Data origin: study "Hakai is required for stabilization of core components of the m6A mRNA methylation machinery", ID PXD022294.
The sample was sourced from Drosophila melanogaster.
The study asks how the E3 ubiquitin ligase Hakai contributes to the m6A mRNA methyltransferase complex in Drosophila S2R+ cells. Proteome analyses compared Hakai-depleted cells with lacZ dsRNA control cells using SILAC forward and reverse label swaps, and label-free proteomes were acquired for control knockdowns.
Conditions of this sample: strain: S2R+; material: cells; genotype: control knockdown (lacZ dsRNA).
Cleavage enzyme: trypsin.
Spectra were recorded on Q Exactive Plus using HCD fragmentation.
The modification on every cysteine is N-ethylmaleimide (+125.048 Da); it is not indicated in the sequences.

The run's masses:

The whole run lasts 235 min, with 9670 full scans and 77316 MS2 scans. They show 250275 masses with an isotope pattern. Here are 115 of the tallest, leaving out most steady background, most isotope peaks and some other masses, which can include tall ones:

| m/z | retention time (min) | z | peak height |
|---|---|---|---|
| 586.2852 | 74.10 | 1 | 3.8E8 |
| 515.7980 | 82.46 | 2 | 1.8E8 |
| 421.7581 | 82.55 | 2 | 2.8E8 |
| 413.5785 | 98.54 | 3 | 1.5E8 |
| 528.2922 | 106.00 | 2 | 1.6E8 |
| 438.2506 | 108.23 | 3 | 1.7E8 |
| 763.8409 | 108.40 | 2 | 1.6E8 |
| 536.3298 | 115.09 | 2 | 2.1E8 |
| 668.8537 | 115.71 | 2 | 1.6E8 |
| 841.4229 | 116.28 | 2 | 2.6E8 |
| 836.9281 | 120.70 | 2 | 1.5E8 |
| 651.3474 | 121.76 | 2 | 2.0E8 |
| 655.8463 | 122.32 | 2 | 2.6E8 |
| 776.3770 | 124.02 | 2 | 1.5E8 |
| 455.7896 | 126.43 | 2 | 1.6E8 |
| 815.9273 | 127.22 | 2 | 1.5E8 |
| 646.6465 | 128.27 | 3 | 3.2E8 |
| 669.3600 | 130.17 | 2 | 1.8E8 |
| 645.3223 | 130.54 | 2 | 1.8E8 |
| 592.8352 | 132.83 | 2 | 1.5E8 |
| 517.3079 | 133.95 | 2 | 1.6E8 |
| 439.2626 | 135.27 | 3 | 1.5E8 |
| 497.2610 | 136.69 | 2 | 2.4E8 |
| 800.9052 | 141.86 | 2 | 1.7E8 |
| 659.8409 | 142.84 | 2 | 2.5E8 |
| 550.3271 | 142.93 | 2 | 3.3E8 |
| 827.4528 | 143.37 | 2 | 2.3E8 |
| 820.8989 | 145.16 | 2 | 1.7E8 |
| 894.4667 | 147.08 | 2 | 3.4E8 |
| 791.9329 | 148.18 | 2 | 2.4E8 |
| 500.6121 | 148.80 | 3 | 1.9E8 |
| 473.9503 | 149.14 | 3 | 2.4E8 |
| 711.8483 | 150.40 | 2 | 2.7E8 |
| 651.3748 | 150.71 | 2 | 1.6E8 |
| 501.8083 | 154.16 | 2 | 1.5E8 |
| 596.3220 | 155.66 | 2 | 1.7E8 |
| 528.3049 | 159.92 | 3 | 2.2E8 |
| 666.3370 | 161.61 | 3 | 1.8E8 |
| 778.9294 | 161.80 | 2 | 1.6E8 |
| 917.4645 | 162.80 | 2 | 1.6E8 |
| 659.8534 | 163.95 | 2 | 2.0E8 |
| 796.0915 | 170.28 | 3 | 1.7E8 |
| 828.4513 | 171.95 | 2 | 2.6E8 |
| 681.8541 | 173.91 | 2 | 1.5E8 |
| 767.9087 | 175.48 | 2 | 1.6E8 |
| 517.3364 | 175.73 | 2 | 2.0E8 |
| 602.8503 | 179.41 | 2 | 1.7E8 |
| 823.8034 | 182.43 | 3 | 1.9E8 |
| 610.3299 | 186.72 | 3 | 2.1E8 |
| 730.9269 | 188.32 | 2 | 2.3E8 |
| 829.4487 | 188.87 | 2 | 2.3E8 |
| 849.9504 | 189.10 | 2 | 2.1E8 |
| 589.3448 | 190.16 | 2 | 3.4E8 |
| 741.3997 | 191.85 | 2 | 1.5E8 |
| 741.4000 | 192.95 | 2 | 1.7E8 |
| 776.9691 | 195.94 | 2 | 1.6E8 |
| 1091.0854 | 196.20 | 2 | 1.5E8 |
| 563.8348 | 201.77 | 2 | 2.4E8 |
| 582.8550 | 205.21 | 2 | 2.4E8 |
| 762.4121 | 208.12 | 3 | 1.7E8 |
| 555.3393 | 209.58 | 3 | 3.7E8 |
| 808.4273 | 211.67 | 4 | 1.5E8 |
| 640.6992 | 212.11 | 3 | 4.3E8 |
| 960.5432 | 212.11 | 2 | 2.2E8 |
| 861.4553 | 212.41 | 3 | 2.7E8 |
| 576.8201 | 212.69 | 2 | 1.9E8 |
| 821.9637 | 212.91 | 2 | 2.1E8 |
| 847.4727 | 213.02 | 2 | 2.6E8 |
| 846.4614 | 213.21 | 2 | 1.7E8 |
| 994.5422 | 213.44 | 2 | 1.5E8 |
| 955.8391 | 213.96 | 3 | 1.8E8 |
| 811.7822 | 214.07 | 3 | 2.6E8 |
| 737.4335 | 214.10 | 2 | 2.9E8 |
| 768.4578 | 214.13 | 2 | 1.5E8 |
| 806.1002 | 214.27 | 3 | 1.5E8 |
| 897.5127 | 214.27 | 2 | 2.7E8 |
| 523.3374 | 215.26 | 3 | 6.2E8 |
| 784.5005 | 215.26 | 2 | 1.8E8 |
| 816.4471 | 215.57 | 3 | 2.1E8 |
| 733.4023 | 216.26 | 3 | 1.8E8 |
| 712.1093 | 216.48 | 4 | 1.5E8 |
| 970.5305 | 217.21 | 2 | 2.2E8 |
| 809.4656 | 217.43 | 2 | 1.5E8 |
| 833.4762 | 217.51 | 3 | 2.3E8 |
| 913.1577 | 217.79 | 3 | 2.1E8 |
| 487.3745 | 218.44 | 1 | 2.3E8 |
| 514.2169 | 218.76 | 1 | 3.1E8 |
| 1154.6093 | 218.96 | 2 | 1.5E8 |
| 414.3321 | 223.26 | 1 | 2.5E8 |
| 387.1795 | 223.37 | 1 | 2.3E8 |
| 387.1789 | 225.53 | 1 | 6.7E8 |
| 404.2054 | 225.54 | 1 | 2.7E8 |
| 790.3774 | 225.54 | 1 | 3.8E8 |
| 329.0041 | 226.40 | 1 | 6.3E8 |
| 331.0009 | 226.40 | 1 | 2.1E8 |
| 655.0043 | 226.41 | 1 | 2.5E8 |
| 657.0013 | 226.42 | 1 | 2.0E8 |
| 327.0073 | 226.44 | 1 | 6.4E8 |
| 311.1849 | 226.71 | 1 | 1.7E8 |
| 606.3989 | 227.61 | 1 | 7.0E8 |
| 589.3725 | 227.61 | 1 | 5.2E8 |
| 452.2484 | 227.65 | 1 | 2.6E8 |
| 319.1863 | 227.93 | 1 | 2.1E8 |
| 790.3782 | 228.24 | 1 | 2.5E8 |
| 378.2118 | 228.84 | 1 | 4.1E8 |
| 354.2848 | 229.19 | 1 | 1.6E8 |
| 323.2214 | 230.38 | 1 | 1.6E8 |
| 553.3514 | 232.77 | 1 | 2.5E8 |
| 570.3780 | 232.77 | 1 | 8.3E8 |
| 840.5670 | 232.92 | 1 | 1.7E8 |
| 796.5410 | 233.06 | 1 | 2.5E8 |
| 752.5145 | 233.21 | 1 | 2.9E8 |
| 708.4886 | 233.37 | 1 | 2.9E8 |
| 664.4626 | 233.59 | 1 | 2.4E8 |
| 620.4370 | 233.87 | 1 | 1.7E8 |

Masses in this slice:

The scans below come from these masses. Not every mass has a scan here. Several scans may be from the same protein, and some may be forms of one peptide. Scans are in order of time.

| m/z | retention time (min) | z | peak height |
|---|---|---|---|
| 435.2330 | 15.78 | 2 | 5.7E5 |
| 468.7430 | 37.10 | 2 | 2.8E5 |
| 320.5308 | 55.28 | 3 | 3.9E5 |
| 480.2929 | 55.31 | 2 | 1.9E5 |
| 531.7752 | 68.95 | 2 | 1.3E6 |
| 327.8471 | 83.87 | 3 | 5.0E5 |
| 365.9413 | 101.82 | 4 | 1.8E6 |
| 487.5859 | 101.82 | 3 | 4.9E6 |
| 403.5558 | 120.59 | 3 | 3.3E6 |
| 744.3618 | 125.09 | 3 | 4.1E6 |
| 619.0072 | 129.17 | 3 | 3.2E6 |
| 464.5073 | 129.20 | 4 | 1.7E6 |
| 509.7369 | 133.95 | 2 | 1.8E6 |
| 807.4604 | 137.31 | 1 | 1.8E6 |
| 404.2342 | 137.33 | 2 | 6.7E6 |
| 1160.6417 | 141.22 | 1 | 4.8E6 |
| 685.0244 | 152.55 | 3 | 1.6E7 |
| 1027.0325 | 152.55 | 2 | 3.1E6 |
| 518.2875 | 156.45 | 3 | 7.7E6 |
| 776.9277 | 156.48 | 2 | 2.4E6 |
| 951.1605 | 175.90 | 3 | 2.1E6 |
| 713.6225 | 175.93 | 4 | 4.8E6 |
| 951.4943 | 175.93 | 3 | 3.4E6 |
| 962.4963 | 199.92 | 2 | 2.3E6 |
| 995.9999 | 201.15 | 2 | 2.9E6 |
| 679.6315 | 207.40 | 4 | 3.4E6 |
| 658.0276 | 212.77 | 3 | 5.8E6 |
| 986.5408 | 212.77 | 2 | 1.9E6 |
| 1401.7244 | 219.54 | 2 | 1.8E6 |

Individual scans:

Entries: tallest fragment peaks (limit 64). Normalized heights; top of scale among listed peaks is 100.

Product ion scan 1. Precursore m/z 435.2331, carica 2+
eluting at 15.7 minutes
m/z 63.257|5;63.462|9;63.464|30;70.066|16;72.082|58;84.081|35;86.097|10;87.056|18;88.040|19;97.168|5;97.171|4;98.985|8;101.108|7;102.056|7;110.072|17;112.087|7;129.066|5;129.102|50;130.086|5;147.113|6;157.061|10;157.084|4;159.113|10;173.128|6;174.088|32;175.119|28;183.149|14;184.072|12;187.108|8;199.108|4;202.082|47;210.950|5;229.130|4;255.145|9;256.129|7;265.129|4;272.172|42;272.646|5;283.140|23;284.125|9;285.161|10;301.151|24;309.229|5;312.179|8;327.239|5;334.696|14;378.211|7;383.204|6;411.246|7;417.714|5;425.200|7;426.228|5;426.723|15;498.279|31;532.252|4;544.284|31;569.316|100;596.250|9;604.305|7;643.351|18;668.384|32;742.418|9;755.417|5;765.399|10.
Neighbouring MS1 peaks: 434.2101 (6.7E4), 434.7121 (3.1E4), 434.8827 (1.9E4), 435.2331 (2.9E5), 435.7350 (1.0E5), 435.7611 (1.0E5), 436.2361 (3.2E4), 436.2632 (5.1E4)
Assignment: NSVASVHR (prob. 0.99)
From: Midasin (Dmel\CG13185, A8DYB0)
Assignments:
175.12  y1
312.18  y2
411.25  y3
498.28  y4
569.32  y5
285.16  y5^2
668.38  y6
334.70  y6^2
755.42  y7
378.21  y7^2
202.08  b2
301.15  b3
184.07  b2-H2O
283.14  b3-H2O
284.13  b3-NH3
87.06  a1
174.09  a2
426.23  parent-H2O^2
426.72  parent-NH3^2
159.11  int(SV-CO)
187.11  int(SV)
72.08  imm V
110.07  imm H
112.09  imm R-NH3

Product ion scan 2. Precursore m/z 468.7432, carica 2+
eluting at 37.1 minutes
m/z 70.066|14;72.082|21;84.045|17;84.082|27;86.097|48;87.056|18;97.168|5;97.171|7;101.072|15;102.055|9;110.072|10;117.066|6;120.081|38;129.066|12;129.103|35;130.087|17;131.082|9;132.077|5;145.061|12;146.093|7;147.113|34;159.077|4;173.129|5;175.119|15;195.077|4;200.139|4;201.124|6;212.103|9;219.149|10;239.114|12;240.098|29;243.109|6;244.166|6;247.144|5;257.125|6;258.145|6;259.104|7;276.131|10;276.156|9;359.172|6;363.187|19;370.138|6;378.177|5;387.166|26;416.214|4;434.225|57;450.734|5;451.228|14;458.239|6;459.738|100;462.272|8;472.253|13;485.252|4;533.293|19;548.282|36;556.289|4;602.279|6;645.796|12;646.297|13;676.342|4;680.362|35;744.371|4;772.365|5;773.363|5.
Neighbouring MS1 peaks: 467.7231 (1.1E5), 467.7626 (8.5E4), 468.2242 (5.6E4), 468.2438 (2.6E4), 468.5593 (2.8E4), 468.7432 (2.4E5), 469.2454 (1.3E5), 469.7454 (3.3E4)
Assignment: QQFVASEK (prob. 0.99)
From: Midasin (Dmel\CG13185, A8DYB0)
Assignments:
147.11  y1
276.16  y2
363.19  y3
434.23  y4
533.29  y5
680.36  y6
257.13  b2
129.10  y1-H2O
130.09  y1-NH3
258.15  y2-H2O
416.21  y4-H2O
239.11  b2-H2O
240.10  b2-NH3
387.17  b3-NH3
485.25  b4-H2O
556.29  b5-H2O
772.37  b7-H2O
101.07  a1
459.74  parent-H2O^2
131.08  int(AS-CO)
159.08  int(AS)
219.15  int(FV-CO)
247.14  int(FV)
72.08  imm V
84.05  imm E-H2O
84.08  imm K-NH3
102.06  imm E
120.08  imm F
Further peaks fit a co-eluting peptide: SGNQPFER, 2+, precursor 467.72. Ions: b2 145.06, y1 175.12, b3 259.10, y3 451.23, y4 548.28, y5 676.34

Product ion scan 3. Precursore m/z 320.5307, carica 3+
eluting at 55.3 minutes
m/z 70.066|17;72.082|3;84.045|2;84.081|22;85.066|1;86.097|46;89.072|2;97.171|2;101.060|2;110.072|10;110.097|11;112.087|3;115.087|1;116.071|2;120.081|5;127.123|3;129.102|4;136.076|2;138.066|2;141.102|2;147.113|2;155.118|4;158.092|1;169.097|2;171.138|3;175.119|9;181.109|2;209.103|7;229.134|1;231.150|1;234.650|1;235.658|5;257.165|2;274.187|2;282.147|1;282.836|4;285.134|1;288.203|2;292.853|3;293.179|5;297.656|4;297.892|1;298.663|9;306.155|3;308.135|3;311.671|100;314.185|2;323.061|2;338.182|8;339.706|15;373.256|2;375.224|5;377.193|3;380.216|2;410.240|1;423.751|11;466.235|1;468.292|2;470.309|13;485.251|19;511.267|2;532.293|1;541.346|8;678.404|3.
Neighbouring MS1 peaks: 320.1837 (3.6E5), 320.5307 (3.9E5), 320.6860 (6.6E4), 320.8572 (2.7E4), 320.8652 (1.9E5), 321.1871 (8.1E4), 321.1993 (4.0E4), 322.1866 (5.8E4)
Assignment: LPAHAPVVR (prob. 0.99)
From: Midasin (Dmel\CG13185, A8DYB0)
Assignments:
175.12  y1
274.19  y2
373.26  y3
470.31  y4
235.66  y4^2
541.35  y5
678.40  y6
339.71  y6^2
375.22  y7^2
423.75  y8^2
282.84  y8^3
158.09  y1-NH3
306.16  int(PAH)
377.19  int(PAHA)
70.07  imm P
72.08  imm V
86.10  imm L/I
110.07  imm H
112.09  imm R-NH3

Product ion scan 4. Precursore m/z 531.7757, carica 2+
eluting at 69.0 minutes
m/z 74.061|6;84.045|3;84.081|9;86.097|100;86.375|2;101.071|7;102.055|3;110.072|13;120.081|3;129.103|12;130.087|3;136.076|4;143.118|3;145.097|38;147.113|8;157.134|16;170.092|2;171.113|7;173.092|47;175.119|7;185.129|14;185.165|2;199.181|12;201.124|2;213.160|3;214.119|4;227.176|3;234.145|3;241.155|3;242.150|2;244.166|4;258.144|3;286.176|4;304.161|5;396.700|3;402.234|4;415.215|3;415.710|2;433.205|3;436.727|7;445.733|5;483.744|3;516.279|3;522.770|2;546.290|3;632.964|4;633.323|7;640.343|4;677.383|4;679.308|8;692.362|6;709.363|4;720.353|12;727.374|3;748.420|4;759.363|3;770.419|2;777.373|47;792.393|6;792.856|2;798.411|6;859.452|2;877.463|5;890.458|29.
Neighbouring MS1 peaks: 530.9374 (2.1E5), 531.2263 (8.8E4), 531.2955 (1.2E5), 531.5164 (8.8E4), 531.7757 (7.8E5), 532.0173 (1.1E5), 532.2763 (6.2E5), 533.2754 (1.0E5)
Assignment: TALGSSLEER (prob. 0.99)
From: Midasin (Dmel\CG13185, A8DYB0)
Assignments:
175.12  y1
304.16  y2
433.21  y3
546.29  y4
633.32  y5
720.35  y6
777.37  y7
890.46  y8
445.73  y8^2
173.09  b2
286.18  b3
759.36  y7-H2O
436.73  y8-H2O^2
74.06  a1
145.10  a2
522.77  parent-H2O^2
143.12  int(LG-CO)
157.13  int(AL-CO)
171.11  int(LG)
185.13  int(AL)
201.12  int(SL)
242.15  int(ALG)
258.14  int(LGS)
84.05  imm E-H2O
86.10  imm L/I
102.06  imm E

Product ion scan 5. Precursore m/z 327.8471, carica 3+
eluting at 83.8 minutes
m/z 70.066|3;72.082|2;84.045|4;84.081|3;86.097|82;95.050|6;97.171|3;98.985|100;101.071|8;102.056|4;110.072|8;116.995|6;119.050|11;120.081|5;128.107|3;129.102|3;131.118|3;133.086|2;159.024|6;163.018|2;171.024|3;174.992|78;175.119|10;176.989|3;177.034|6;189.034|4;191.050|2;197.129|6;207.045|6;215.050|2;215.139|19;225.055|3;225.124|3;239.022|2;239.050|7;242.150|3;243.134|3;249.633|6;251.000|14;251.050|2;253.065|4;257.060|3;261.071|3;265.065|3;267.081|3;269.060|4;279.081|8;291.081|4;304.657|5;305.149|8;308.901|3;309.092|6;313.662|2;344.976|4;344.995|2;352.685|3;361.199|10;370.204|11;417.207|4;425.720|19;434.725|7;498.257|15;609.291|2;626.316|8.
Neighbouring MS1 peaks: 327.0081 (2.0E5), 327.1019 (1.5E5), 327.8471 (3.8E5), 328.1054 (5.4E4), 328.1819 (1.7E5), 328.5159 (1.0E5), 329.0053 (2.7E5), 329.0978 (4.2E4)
Assignment: LELQHWR (prob. 0.99)
From: Midasin (Dmel\CG13185, A8DYB0)
Assignments:
175.12  y1
361.20  y2
498.26  y3
249.63  y3^2
626.32  y4
313.66  y4^2
370.20  y5^2
434.73  y6^2
243.13  b2
609.29  y4-NH3
305.15  y4-NH3^2
425.72  y6-H2O^2
225.12  b2-H2O
215.14  a2
84.05  imm E-H2O
86.10  imm L/I
101.07  imm Q
102.06  imm E
110.07  imm H

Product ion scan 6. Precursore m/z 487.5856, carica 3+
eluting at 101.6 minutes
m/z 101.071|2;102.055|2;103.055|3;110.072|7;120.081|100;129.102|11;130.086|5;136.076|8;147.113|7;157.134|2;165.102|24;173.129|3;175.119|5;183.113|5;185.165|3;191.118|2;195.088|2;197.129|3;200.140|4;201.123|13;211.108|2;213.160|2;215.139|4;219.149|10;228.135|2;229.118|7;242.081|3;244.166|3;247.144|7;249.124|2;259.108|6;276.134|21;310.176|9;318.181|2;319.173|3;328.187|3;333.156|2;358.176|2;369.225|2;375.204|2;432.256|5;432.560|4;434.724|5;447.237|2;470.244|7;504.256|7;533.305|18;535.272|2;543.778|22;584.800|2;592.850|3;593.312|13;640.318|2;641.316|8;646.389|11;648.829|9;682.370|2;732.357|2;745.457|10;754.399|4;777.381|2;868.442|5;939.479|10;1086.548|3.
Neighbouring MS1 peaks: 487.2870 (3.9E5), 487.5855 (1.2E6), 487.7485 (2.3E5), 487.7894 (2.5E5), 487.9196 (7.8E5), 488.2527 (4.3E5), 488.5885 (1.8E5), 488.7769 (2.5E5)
Assignment: FQVFANLHGHYK (prob. 0.99)
From: Midasin (Dmel\CG13185, A8DYB0)
Assignments:
147.11  y1
310.18  y2
447.24  y3
504.26  y4
641.32  y5
754.40  y6
868.44  y7
434.72  y7^2
939.48  y8
470.24  y8^2
1086.55  y9
543.78  y9^2
276.13  b2
375.20  b3
593.31  b5
129.10  y1-H2O
130.09  y1-NH3
584.80  y10-NH3^2
259.11  b2-NH3
358.18  b3-NH3
195.09  int(HG)
200.14  int(QV-CO)
219.15  int(VF-CO)
228.14  int(QV)
247.14  int(VF)
318.18  int(VFA)
333.16  int(FAN)
101.07  imm Q
110.07  imm H
120.08  imm F
136.08  imm Y

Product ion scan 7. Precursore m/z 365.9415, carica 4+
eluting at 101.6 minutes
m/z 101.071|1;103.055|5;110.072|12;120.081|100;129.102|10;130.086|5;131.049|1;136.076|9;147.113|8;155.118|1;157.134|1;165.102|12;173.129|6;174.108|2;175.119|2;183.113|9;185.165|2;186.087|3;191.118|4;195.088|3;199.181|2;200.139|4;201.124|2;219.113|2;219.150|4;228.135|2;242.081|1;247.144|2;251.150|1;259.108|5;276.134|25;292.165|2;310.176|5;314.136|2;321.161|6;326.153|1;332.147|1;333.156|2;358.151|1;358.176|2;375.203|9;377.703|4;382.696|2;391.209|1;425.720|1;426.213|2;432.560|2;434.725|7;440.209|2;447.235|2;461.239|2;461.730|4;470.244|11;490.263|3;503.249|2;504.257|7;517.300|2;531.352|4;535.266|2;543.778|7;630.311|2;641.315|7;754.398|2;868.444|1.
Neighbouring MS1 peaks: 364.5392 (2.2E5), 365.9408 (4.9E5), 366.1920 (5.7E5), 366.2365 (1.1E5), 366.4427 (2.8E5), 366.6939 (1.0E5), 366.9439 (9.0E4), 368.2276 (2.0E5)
Same neutral mass as scan 6, in a different charge state and at about the same time. The peaks in common include that scan's y3, y4, y5, y6, y7, y7^2, y8^2 and y9^2.
Assignment: FQVFANLHGHYK (prob. 0.99)
From: Midasin (Dmel\CG13185, A8DYB0)
Assignments:
147.11  y1
310.18  y2
447.24  y3
504.26  y4
641.32  y5
321.16  y5^2
754.40  y6
377.70  y6^2
868.44  y7
434.73  y7^2
470.24  y8^2
543.78  y9^2
276.13  b2
375.20  b3
129.10  y1-H2O
130.09  y1-NH3
292.17  y2-H2O
426.21  y7-NH3^2
461.73  y8-NH3^2
535.27  y9-NH3^2
259.11  b2-NH3
358.18  b3-NH3
186.09  int(AN)
191.12  int(FA-CO)
195.09  int(HG)
200.14  int(QV-CO)
219.11  int(FA)
219.15  int(VF-CO)
228.14  int(QV)
247.14  int(VF)
251.15  int(LH)
332.15  int(HGH)
333.16  int(FAN)
358.15  int(GHY)
101.07  imm Q
110.07  imm H
120.08  imm F
136.08  imm Y

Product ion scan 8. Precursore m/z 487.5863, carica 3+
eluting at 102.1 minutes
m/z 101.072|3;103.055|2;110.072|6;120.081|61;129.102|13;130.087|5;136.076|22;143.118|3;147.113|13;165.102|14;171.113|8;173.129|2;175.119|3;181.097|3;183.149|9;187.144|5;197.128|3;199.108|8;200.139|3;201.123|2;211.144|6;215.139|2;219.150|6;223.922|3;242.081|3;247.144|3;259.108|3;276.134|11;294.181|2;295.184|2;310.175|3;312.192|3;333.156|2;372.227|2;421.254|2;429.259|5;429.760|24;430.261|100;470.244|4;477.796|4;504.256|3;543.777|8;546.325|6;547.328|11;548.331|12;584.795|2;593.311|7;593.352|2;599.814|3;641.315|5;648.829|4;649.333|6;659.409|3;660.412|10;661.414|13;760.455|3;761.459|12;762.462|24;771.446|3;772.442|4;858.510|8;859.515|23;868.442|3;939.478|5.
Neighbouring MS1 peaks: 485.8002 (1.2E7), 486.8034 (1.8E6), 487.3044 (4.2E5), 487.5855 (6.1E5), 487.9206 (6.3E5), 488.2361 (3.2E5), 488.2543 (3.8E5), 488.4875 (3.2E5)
The same neutral mass as scan 7, at another charge and at about the same time. Shared peaks include that scan's b2, y1, y2, y4, y5, y7, y8^2 and y9^2.
Assignment: FQVFANLHGHYK (prob. 0.99)
From: Midasin (Dmel\CG13185, A8DYB0)
Assignments:
147.11  y1
310.18  y2
504.26  y4
641.32  y5
868.44  y7
939.48  y8
470.24  y8^2
543.78  y9^2
276.13  b2
593.31  b5
129.10  y1-H2O
130.09  y1-NH3
584.80  y10-NH3^2
259.11  b2-NH3
333.16  int(FAN)
101.07  imm Q
110.07  imm H
120.08  imm F
136.08  imm Y

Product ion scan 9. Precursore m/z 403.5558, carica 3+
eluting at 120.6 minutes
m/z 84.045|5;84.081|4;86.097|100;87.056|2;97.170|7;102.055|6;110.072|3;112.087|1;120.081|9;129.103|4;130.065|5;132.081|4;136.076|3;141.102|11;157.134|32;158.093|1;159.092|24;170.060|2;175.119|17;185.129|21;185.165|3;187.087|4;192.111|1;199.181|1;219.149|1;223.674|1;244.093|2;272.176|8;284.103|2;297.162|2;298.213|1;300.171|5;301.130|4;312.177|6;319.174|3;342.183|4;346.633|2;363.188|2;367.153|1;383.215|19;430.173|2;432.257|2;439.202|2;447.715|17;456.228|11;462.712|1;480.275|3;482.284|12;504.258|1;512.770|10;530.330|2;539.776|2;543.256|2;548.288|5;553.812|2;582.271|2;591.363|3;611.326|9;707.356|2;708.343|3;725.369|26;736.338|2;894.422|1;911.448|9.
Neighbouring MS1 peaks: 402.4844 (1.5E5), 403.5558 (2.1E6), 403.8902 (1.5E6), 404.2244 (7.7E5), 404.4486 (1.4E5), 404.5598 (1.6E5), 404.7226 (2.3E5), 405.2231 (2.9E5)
Assignment: LALWNEVAHR (prob. 0.99)
From: Midasin (Dmel\CG13185, A8DYB0)
Assignments:
175.12  y1
312.18  y2
383.22  y3
192.11  y3^2
482.28  y4
611.33  y5
725.37  y6
363.19  y6^2
911.45  y7
456.23  y7^2
512.77  y8^2
342.18  y8^3
548.29  y9^2
185.13  b2
298.21  b3
158.09  y1-NH3
297.16  y5-H2O^2
707.36  y6-H2O
708.34  y6-NH3
894.42  y7-NH3
447.72  y7-NH3^2
504.26  y8-NH3^2
539.78  y9-NH3^2
157.13  a2
244.09  int(NE)
272.18  int(LW-CO)
300.17  int(LW)
301.13  int(WN)
430.17  int(WNE)
543.26  int(LWNE)
84.05  imm E-H2O
86.10  imm L/I
87.06  imm N
102.06  imm E
110.07  imm H
112.09  imm R-NH3
159.09  imm W

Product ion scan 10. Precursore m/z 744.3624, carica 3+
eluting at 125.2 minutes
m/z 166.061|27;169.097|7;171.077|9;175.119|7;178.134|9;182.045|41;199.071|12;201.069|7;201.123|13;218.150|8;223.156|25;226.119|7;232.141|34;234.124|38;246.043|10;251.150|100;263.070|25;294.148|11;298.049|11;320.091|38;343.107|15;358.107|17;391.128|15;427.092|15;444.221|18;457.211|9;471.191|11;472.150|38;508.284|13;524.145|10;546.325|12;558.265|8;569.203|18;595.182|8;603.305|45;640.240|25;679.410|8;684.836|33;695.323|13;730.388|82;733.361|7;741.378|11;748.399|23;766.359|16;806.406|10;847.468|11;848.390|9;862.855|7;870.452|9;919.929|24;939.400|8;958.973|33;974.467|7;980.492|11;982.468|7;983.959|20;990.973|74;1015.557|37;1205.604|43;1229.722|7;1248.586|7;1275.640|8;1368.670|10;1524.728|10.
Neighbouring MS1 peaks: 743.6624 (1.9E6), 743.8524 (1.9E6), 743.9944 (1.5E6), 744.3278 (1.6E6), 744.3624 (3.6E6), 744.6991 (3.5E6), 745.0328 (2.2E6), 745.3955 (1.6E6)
Assignment: LHPTAQQLDEHLDLYYM(+15.99)K (prob. 0.90)
From: Midasin (Dmel\CG13185, A8DYB0)
Assignments:
294.15  y2
457.21  y3
733.36  y5
848.39  y6
990.97  y16^2
251.15  b2
806.41  b14^2
958.97  y16-CH4SO^2
982.47  y16-NH3^2
223.16  a2

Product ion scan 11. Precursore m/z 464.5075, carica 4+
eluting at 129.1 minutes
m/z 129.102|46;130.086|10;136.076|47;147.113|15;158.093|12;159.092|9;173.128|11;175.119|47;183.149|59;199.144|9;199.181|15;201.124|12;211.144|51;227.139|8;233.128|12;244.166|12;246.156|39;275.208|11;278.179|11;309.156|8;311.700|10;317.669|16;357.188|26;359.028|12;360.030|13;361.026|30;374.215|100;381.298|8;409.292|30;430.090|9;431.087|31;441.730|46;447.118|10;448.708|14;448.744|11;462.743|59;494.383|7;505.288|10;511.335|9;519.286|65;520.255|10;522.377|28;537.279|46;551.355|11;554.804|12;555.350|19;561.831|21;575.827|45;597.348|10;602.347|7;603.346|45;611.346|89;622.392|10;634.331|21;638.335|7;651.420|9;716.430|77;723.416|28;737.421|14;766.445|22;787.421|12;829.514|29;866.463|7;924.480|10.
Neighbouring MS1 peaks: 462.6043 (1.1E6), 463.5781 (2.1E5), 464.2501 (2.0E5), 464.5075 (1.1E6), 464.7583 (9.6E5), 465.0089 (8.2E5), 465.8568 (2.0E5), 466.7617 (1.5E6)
Assignment: SSKELELHLLAPYQAR (prob. 0.99)
From: Midasin (Dmel\CG13185, A8DYB0)
Assignments:
175.12  y1
246.16  y2
374.22  y3
537.28  y4
634.33  y5
317.67  y5^2
787.42  b7
924.48  b8
462.74  b8^2
519.29  b9^2
575.83  b10^2
611.35  b11^2
158.09  y1-NH3
357.19  y3-NH3
520.26  y4-NH3
309.16  y5-NH3^2
602.35  b11-H2O^2
136.08  imm Y

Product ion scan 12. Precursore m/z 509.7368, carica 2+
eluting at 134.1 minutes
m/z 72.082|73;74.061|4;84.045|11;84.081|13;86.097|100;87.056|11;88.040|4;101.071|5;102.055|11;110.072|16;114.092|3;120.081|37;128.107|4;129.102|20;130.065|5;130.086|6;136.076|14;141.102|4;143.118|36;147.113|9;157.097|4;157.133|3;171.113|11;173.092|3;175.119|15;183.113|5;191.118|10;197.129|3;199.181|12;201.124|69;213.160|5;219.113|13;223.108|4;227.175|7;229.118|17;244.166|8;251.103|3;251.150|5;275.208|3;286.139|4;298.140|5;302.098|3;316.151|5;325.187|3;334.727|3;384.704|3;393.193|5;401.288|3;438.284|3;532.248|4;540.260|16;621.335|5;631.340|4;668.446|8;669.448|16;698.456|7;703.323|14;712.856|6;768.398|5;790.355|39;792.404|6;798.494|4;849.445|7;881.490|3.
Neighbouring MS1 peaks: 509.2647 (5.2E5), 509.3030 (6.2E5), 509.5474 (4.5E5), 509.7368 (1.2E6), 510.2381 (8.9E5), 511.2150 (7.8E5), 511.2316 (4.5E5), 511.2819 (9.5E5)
Assignment: DLSYFSMR (prob. 0.98)
From: Midasin (Dmel\CG13185, A8DYB0)
Assignments:
175.12  y1
393.19  y3
540.26  y4
703.32  y5
790.36  y6
229.12  b2
316.15  b3
298.14  b3-H2O
88.04  a1
201.12  a2
223.11  int(SY-CO)
251.10  int(SY)
86.10  imm L/I
120.08  imm F
136.08  imm Y

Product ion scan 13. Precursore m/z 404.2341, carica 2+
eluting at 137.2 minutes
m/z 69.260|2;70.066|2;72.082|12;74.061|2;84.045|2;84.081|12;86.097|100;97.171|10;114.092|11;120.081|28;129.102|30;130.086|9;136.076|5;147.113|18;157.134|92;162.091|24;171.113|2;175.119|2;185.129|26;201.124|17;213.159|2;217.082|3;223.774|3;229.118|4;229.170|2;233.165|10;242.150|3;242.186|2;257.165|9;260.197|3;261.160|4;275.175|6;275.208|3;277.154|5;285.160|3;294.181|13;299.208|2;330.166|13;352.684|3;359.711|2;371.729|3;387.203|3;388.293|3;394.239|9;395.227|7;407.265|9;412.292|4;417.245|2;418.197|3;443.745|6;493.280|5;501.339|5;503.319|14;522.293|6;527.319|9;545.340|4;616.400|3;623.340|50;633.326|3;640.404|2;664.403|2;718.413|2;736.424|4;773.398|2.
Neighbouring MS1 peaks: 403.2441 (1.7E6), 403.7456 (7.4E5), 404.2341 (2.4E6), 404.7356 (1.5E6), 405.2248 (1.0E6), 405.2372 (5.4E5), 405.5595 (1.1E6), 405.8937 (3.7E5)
Assignment: ALTDLFK (prob. 0.99)
From: Midasin (Dmel\CG13185, A8DYB0)
Assignments:
147.11  y1
294.18  y2
407.27  y3
522.29  y4
623.34  y5
736.42  y6
185.13  b2
129.10  y1-H2O
130.09  y1-NH3
277.15  y2-NH3
718.41  y6-H2O
359.71  y6-H2O^2
157.13  a2
395.23  parent-H2O^2
201.12  int(DL-CO)
217.08  int(TD)
229.12  int(DL)
233.17  int(LF-CO)
261.16  int(LF)
330.17  int(LTD)
74.06  imm T
84.08  imm K-NH3
86.10  imm L/I
120.08  imm F

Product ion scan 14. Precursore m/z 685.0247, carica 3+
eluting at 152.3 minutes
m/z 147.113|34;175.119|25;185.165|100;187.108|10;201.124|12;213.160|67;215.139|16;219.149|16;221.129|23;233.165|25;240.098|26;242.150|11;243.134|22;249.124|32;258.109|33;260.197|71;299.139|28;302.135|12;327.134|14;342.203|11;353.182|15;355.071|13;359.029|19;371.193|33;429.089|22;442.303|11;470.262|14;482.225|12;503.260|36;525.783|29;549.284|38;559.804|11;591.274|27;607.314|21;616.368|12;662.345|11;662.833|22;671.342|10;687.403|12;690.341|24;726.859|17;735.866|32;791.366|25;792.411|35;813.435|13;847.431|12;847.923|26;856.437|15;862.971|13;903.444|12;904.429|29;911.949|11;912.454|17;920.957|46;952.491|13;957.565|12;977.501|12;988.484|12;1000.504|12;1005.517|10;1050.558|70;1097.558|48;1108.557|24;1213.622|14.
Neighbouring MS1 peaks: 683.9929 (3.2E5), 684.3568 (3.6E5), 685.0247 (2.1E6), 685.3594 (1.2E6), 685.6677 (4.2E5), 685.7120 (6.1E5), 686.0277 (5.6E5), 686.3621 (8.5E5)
Assignment: VLEQLEQYPEHAGLADIK (prob. 0.99)
From: Midasin (Dmel\CG13185, A8DYB0)
Assignments:
147.11  y1
260.20  y2
616.37  y6
687.40  y7
1050.56  y10
525.78  y10^2
1213.62  y11
607.31  y11^2
671.34  y12^2
735.87  y13^2
792.41  y14^2
856.44  y15^2
920.96  y16^2
977.50  y17^2
213.16  b2
342.20  b3
470.26  b4
662.35  y12-H2O^2
662.83  y12-NH3^2
726.86  y13-H2O^2
847.43  y15-H2O^2
847.92  y15-NH3^2
911.95  y16-H2O^2
912.45  y16-NH3^2
185.17  a2
215.14  int(LE-CO)
240.10  int(EQ-H2O)
242.15  int(QL)
243.13  int(LE)
258.11  int(EQ)
353.18  int(LEQ-H2O)
371.19  int(LEQ)

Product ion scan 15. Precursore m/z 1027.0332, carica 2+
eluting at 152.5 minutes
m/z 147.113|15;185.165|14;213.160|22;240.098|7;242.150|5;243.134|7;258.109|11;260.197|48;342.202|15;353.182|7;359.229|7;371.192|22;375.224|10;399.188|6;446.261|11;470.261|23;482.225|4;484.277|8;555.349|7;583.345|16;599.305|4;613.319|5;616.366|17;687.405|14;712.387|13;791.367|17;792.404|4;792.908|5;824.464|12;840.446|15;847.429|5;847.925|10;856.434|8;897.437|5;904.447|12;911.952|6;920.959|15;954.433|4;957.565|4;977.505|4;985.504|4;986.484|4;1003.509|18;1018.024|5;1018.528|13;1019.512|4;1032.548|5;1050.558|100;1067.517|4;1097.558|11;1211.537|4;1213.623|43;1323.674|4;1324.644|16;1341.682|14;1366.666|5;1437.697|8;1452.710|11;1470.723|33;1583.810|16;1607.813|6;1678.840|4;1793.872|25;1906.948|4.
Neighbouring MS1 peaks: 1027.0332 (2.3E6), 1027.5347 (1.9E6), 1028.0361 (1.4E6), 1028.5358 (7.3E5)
Same neutral mass as scan 14, in a different charge state and at about the same time. Shared peaks include scan 14's y6, y7, y10, y11, y14^2, y15^2, y16^2 and y17^2.
Assignment: VLEQLEQYPEHAGLADIK (prob. 0.99)
From: Midasin (Dmel\CG13185, A8DYB0)
Assignments:
147.11  y1
260.20  y2
375.22  y3
446.26  y4
616.37  y6
687.41  y7
824.46  y8
1050.56  y10
1213.62  y11
1341.68  y12
1470.72  y13
1583.81  y14
792.40  y14^2
856.43  y15^2
920.96  y16^2
977.51  y17^2
213.16  b2
342.20  b3
470.26  b4
583.35  b5
712.39  b6
840.45  b7
1003.51  b8
1366.67  b11
1437.70  b12
1607.81  b14
1678.84  b15
1793.87  b16
897.44  b16^2
1906.95  b17
1032.55  y10-H2O
1323.67  y12-H2O
1324.64  y12-NH3
1452.71  y13-H2O
847.43  y15-H2O^2
847.93  y15-NH3^2
911.95  y16-H2O^2
985.50  b8-H2O
986.48  b8-NH3
185.17  a2
555.35  a5
1018.02  parent-H2O^2
1018.53  parent-NH3^2
240.10  int(EQ-H2O)
242.15  int(QL)
243.13  int(LE)
258.11  int(EQ)
353.18  int(LEQ-H2O)
371.19  int(LEQ)
484.28  int(LEQL)
792.91  y14^2+i

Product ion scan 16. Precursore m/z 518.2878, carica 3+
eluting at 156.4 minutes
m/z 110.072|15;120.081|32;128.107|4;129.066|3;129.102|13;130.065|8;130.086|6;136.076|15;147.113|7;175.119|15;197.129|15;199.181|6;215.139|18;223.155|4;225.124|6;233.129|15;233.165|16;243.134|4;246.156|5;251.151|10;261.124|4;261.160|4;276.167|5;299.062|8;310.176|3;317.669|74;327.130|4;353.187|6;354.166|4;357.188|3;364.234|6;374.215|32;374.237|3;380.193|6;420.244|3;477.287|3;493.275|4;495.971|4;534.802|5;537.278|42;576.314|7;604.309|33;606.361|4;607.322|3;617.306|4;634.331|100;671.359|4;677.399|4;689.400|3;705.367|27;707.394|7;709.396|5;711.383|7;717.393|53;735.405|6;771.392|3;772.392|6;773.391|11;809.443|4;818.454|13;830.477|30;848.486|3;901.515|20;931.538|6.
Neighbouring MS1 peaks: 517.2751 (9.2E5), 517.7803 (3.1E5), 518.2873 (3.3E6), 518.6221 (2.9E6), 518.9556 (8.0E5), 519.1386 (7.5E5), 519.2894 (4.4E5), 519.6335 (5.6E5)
Relative to scan 11, this peptide measures about 302.16 Da lighter. The peaks in common include that scan's y1, y2, y3, y4, y5 and y5^2.
Assignment: ELELHLLAPYQAR (prob. 0.99)
From: Midasin (Dmel\CG13185, A8DYB0)
Assignments:
175.12  y1
246.16  y2
374.22  y3
537.28  y4
634.33  y5
317.67  y5^2
705.37  y6
353.19  y6^2
818.45  y7
931.54  y8
534.80  y9^2
243.13  b2
735.41  b6
848.49  b7
357.19  y3-NH3
617.31  y5-NH3
225.12  b2-H2O
354.17  b3-H2O
604.31  b5-H2O
717.39  b6-H2O
830.48  b7-H2O
901.52  b8-H2O
215.14  a2
223.16  int(LH-CO)
233.13  int(PY-CO)
251.15  int(LH)
261.12  int(PY)
364.23  int(LHL)
380.19  int(ELH)
493.28  int(LELH)
110.07  imm H
136.08  imm Y

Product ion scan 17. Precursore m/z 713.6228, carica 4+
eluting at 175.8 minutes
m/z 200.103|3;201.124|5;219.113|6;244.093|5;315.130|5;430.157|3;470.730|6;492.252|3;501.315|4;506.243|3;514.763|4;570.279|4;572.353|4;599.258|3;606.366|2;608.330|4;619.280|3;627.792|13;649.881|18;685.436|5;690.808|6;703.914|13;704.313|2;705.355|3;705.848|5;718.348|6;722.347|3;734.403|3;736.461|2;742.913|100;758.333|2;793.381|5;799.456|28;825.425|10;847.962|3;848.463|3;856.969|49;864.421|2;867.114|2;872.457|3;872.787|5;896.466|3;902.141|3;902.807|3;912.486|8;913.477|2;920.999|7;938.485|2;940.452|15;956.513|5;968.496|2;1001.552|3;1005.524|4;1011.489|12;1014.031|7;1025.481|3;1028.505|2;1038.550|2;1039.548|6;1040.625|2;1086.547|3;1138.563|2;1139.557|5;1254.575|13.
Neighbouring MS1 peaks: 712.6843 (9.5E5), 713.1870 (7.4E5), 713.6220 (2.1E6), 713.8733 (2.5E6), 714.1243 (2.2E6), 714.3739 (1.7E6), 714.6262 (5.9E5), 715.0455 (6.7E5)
Assignment: FAQDHLLDAQDLGESQRLELAQVVR (prob. 0.99)
From: Midasin (Dmel\CG13185, A8DYB0)
Assignments:
501.32  y4
572.35  y5
685.44  y6
606.37  y10^2
649.88  y11^2
742.91  y13^2
799.46  y14^2
856.97  y15^2
921.00  y16^2
956.51  y17^2
1014.03  y18^2
902.14  y24^3
219.11  b2
599.26  b5
825.43  b7
940.45  b8
470.73  b8^2
1011.49  b9
1139.56  b10
570.28  b10^2
1254.58  b11
627.79  b11^2
734.40  y13-NH3^2
847.96  y15-H2O^2
848.46  y15-NH3^2
912.49  y16-NH3^2
1005.52  y18-NH3^2
619.28  b11-NH3^2
200.10  int(AQ)
244.09  int(QD)
315.13  int(AQD)
430.16  int(DAQD)

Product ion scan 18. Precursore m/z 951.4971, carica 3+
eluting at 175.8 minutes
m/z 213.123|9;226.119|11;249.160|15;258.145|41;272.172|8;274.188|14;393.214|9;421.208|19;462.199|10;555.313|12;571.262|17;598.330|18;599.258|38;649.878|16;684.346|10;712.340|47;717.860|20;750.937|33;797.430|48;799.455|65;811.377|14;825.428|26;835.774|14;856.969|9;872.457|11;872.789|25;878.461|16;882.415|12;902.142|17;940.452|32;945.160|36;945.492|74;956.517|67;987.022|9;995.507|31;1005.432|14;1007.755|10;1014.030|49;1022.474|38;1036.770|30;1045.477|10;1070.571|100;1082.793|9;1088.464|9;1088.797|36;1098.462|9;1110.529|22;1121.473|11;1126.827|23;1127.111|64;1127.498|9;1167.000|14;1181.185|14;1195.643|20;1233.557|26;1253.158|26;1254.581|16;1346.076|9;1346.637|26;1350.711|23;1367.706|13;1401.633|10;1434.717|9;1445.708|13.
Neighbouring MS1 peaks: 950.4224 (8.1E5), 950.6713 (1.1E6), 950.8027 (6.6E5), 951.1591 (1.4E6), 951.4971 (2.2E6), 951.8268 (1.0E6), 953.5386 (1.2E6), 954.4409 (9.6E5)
Assignment: FAQDHLLDAQDLGESQRLELAQVVR as its M+1 isotope (prob. 0.90)
From: Midasin (Dmel\CG13185, A8DYB0)
Assignments:
274.19  y2
649.88  y11^2
799.46  y14^2
856.97  y15^2
956.52  y17^2
1014.03  y18^2
1070.57  y19^2
1127.11  y20^2
1195.64  y21^2
1253.16  y22^2
835.77  y22^3
878.46  y23^3
902.14  y24^3
462.20  b4
599.26  b5
712.34  b6
825.43  b7
940.45  b8
1254.58  b11
571.26  a5
684.35  a6
797.43  a7
945.16  parent-H2O^3
945.49  parent-NH3^3

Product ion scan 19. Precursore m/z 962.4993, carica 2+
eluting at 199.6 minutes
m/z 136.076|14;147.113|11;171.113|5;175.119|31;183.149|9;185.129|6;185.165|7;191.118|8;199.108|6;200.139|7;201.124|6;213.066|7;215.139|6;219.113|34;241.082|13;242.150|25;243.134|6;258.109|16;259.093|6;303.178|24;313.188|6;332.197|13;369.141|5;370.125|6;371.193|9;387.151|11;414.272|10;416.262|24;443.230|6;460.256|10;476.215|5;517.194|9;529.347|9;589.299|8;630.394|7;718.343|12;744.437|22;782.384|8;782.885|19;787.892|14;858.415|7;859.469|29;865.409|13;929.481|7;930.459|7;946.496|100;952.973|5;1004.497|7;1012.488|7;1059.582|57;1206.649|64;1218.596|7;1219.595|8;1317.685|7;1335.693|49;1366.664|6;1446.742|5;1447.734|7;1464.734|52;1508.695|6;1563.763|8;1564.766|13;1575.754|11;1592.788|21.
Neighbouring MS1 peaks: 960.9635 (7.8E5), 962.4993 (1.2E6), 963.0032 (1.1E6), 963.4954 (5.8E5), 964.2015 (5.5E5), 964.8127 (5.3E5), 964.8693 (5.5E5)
Assignment: FAIQEEFLSDNTLLQR (prob. 0.90)
From: Midasin (Dmel\CG13185, A8DYB0)
Assignments:
175.12  y1
303.18  y2
416.26  y3
529.35  y4
630.39  y5
744.44  y6
859.47  y7
946.50  y8
1059.58  y9
1206.65  y10
1335.69  y11
1464.73  y12
1592.79  y13
219.11  b2
332.20  b3
460.26  b4
589.30  b5
718.34  b6
865.41  b7
1317.69  y11-H2O
1575.75  y13-NH3
787.89  y13-H2O^2
443.23  b4-NH3
191.12  a2
185.13  int(AI)
201.12  int(LS)
215.14  int(TL)
241.08  int(EE-H2O)
242.15  int(IQ)
258.11  int(QE)
259.09  int(EE)
313.19  int(AIQ)
369.14  int(QEE-H2O)
371.19  int(IQE)
387.15  int(QEE)

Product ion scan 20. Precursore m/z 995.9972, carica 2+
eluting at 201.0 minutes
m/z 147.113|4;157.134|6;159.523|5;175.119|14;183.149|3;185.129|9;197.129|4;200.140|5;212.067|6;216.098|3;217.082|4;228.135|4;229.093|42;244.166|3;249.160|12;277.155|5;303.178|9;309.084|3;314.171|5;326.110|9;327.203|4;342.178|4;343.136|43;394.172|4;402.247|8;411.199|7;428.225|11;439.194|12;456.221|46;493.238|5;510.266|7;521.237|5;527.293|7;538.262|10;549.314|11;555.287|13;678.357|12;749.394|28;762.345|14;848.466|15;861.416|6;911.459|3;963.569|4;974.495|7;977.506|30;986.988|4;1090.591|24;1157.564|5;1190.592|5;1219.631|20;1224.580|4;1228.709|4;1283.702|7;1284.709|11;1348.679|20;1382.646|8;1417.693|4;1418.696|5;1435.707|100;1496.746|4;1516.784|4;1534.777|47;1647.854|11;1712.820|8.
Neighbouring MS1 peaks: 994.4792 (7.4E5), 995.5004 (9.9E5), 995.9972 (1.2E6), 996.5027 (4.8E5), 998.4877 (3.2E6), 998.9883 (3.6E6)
Assignment: NNNLVSEEIEVAEFVQR as its M+1 isotope (prob. 0.99)
From: Midasin (Dmel\CG13185, A8DYB0)
Assignments:
175.12  y1
303.18  y2
402.25  y3
549.31  y4
678.36  y5
749.39  y6
848.47  y7
977.51  y8
1090.59  y9
1219.63  y10
1348.68  y11
1435.71  y12
1534.78  y13
1647.85  y14
229.09  b2
343.14  b3
456.22  b4
555.29  b5
1417.69  y12-H2O
212.07  b2-NH3
326.11  b3-NH3
439.19  b4-NH3
538.26  b5-NH3
1224.58  b11-NH3
428.23  a4
527.29  a5
986.99  parent-NH3^2
200.14  int(NL-CO)
217.08  int(SE)
228.14  int(NL)
327.20  int(NLV)
342.18  int(NNL)
1418.70  y12-H2O+i

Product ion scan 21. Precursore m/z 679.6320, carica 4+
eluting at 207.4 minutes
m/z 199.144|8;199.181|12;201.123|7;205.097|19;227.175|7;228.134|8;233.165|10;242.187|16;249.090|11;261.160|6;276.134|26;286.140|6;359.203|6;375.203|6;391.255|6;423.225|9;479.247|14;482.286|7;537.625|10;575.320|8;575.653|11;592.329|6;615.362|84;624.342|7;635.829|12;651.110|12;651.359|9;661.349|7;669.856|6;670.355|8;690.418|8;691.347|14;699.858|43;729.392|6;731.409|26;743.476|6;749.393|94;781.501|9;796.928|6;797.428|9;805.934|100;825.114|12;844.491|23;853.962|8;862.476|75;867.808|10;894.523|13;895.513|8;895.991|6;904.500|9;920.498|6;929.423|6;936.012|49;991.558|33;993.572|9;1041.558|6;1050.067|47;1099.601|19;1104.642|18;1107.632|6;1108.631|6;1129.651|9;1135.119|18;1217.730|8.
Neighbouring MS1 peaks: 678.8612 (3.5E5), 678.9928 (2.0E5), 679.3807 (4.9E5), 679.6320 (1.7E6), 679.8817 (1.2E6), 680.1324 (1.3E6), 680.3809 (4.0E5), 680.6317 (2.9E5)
Assignment: IKGFAVDLFLLVQQQREHLSGSTK as its M+1 isotope (prob. 0.99)
From: Midasin (Dmel\CG13185, A8DYB0)
Assignments:
479.25  y5
592.33  y6
729.39  y7
635.83  y11^2
699.86  y12^2
749.39  y13^2
805.93  y14^2
537.63  y14^3
862.48  y15^2
575.32  y15^3
936.01  y16^2
624.34  y16^3
1050.07  y18^2
1099.60  y19^2
1135.12  y20^2
825.11  y22^3
867.81  y23^3
651.11  y23^4
242.19  b2
731.41  b7
844.49  b8
991.56  b9
1104.64  b10
1217.73  b11
691.35  y12-NH3^2
796.93  y14-H2O^2
797.43  y14-NH3^2
853.96  y15-NH3^2
1041.56  y18-NH3^2
199.18  int(LL-CO)
201.12  int(LS)
205.10  int(GF)
227.18  int(LL)
228.13  int(VQ)
233.17  int(LF-CO)
261.16  int(LF)
276.13  int(GFA)
286.14  int(AVD)
375.20  int(GFAV)
575.65  y15^3+i
651.36  y23^4+i

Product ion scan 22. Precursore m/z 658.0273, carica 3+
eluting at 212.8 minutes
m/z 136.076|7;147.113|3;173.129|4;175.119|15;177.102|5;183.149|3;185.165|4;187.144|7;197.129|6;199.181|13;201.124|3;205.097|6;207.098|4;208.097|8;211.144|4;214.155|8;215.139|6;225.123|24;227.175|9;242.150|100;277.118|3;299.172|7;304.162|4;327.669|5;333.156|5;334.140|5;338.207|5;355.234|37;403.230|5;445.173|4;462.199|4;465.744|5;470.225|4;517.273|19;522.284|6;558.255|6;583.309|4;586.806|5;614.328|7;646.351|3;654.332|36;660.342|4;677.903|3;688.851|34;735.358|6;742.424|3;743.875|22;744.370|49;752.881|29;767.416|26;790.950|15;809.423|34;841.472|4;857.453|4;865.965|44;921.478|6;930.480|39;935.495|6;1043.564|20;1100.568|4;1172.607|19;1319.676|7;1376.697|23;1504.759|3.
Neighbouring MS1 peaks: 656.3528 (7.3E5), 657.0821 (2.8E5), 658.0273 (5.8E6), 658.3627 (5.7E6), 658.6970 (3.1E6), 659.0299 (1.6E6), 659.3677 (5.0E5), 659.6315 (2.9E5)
Assignment: LQLLQGFELYLHNVER (prob. 0.99)
From: Midasin (Dmel\CG13185, A8DYB0)
Assignments:
175.12  y1
304.16  y2
403.23  y3
517.27  y4
654.33  y5
327.67  y5^2
767.42  y6
930.48  y7
465.74  y7^2
1043.56  y8
522.28  y8^2
1172.61  y9
586.81  y9^2
1319.68  y10
660.34  y10^2
1376.70  y11
688.85  y11^2
1504.76  y12
752.88  y12^2
809.42  y13^2
865.97  y14^2
242.15  b2
355.23  b3
743.88  y12-H2O^2
744.37  y12-NH3^2
857.45  y14-NH3^2
921.48  y15-NH3^2
225.12  b2-NH3
338.21  b3-NH3
214.16  a2
177.10  int(GF-CO)
199.18  int(LL-CO)
205.10  int(GF)
227.18  int(LL)
277.12  int(FE)
299.17  int(LQG)
333.16  int(QGF)
334.14  int(GFE)
462.20  int(QGFE)
136.08  imm Y

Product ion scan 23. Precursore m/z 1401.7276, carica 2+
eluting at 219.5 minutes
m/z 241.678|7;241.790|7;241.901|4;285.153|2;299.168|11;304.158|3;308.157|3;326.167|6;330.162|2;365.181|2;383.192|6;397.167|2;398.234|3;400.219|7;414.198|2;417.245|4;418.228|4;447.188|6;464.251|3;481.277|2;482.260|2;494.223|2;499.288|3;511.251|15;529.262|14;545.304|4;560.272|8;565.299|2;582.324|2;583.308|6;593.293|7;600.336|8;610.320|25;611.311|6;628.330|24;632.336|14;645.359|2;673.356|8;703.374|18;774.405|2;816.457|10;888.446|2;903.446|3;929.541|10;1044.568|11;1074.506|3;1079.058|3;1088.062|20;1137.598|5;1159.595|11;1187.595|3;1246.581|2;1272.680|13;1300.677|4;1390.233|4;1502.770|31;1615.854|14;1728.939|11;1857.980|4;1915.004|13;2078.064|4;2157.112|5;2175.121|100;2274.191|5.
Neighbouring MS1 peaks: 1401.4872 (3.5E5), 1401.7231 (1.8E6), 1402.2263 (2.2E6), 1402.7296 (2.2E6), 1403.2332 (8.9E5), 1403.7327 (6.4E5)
Assignment: ETLGQVPYGELITELDDLLASQLER (prob. 0.99)
From: Midasin (Dmel\CG13185, A8DYB0)
Assignments:
304.16  y2
417.25  y3
545.30  y4
632.34  y5
703.37  y6
816.46  y7
929.54  y8
1044.57  y9
1159.60  y10
1272.68  y11
1502.77  y13
1615.85  y14
1728.94  y15
1857.98  y16
1915.00  y17
2078.06  y18
2175.12  y19
1088.06  y19^2
2274.19  y20
1137.60  y20^2
529.26  b5
628.33  b6
888.45  b8
1074.51  b10
1187.60  b11
1300.68  b12
400.22  y3-NH3
2157.11  y19-H2O
1079.06  y19-H2O^2
326.17  b3-H2O
383.19  b4-H2O
511.25  b5-H2O
610.32  b6-H2O
600.34  a6
447.19  int(PYGE)
560.27  int(PYGEL)
673.36  int(PYGELI)

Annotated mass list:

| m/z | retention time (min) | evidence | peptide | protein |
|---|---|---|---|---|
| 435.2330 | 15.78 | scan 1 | NSVASVHR | Midasin (A8DYB0) |
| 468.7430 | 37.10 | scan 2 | QQFVASEK | Midasin (A8DYB0) |
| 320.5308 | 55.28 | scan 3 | LPAHAPVVR | Midasin (A8DYB0) |
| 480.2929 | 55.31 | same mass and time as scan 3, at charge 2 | LPAHAPVVR | Midasin (A8DYB0) |
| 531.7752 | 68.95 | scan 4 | TALGSSLEER | Midasin (A8DYB0) |
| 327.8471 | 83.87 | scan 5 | LELQHWR | Midasin (A8DYB0) |
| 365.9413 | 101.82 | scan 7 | FQVFANLHGHYK | Midasin (A8DYB0) |
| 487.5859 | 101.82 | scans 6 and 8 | FQVFANLHGHYK | Midasin (A8DYB0) |
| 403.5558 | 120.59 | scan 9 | LALWNEVAHR | Midasin (A8DYB0) |
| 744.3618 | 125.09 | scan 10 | LHPTAQQLDEHLDLYYM(+15.99)K | Midasin (A8DYB0) |
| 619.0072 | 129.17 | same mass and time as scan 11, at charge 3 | SSKELELHLLAPYQAR | Midasin (A8DYB0) |
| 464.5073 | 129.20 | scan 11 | SSKELELHLLAPYQAR | Midasin (A8DYB0) |
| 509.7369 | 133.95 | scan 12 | DLSYFSMR | Midasin (A8DYB0) |
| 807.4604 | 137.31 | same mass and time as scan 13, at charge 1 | ALTDLFK | Midasin (A8DYB0) |
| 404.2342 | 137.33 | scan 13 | ALTDLFK | Midasin (A8DYB0) |
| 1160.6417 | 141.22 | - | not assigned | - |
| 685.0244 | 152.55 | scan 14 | VLEQLEQYPEHAGLADIK | Midasin (A8DYB0) |
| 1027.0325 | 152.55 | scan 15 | VLEQLEQYPEHAGLADIK | Midasin (A8DYB0) |
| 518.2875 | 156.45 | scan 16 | ELELHLLAPYQAR | Midasin (A8DYB0) |
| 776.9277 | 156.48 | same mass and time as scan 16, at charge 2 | ELELHLLAPYQAR | Midasin (A8DYB0) |
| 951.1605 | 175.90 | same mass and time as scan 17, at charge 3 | FAQDHLLDAQDLGESQRLELAQVVR | Midasin (A8DYB0) |
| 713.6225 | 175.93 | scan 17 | FAQDHLLDAQDLGESQRLELAQVVR | Midasin (A8DYB0) |
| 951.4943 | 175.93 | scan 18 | FAQDHLLDAQDLGESQRLELAQVVR as its M+1 isotope | Midasin (A8DYB0) |
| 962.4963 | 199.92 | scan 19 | FAIQEEFLSDNTLLQR | Midasin (A8DYB0) |
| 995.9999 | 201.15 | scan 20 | NNNLVSEEIEVAEFVQR as its M+1 isotope | Midasin (A8DYB0) |
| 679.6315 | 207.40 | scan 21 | IKGFAVDLFLLVQQQREHLSGSTK as its M+1 isotope | Midasin (A8DYB0) |
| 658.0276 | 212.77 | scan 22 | LQLLQGFELYLHNVER | Midasin (A8DYB0) |
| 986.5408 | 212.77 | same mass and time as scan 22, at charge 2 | LQLLQGFELYLHNVER | Midasin (A8DYB0) |
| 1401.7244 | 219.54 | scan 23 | ETLGQVPYGELITELDDLLASQLER | Midasin (A8DYB0) |

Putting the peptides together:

- Scans 1, 2, 3, 4, 5, 6, 7, 8, 9, 10, 11, 12, 13, 14, 15, 16, 17, 18, 19, 20, 21, 22 and 23: 19 peptides of Midasin (Dmel\CG13185, A8DYB0). These scans cover residues 3655-3692, 3747-3764, 3773-3781, 3793-3819, 3823-3829, 3877-3901, 3919-3934, 3989-4004, 4059-4066, 4071-4086, 4100-4124, 4156-4162, 4201-4218 and 4245-4268 of its 5526 residues.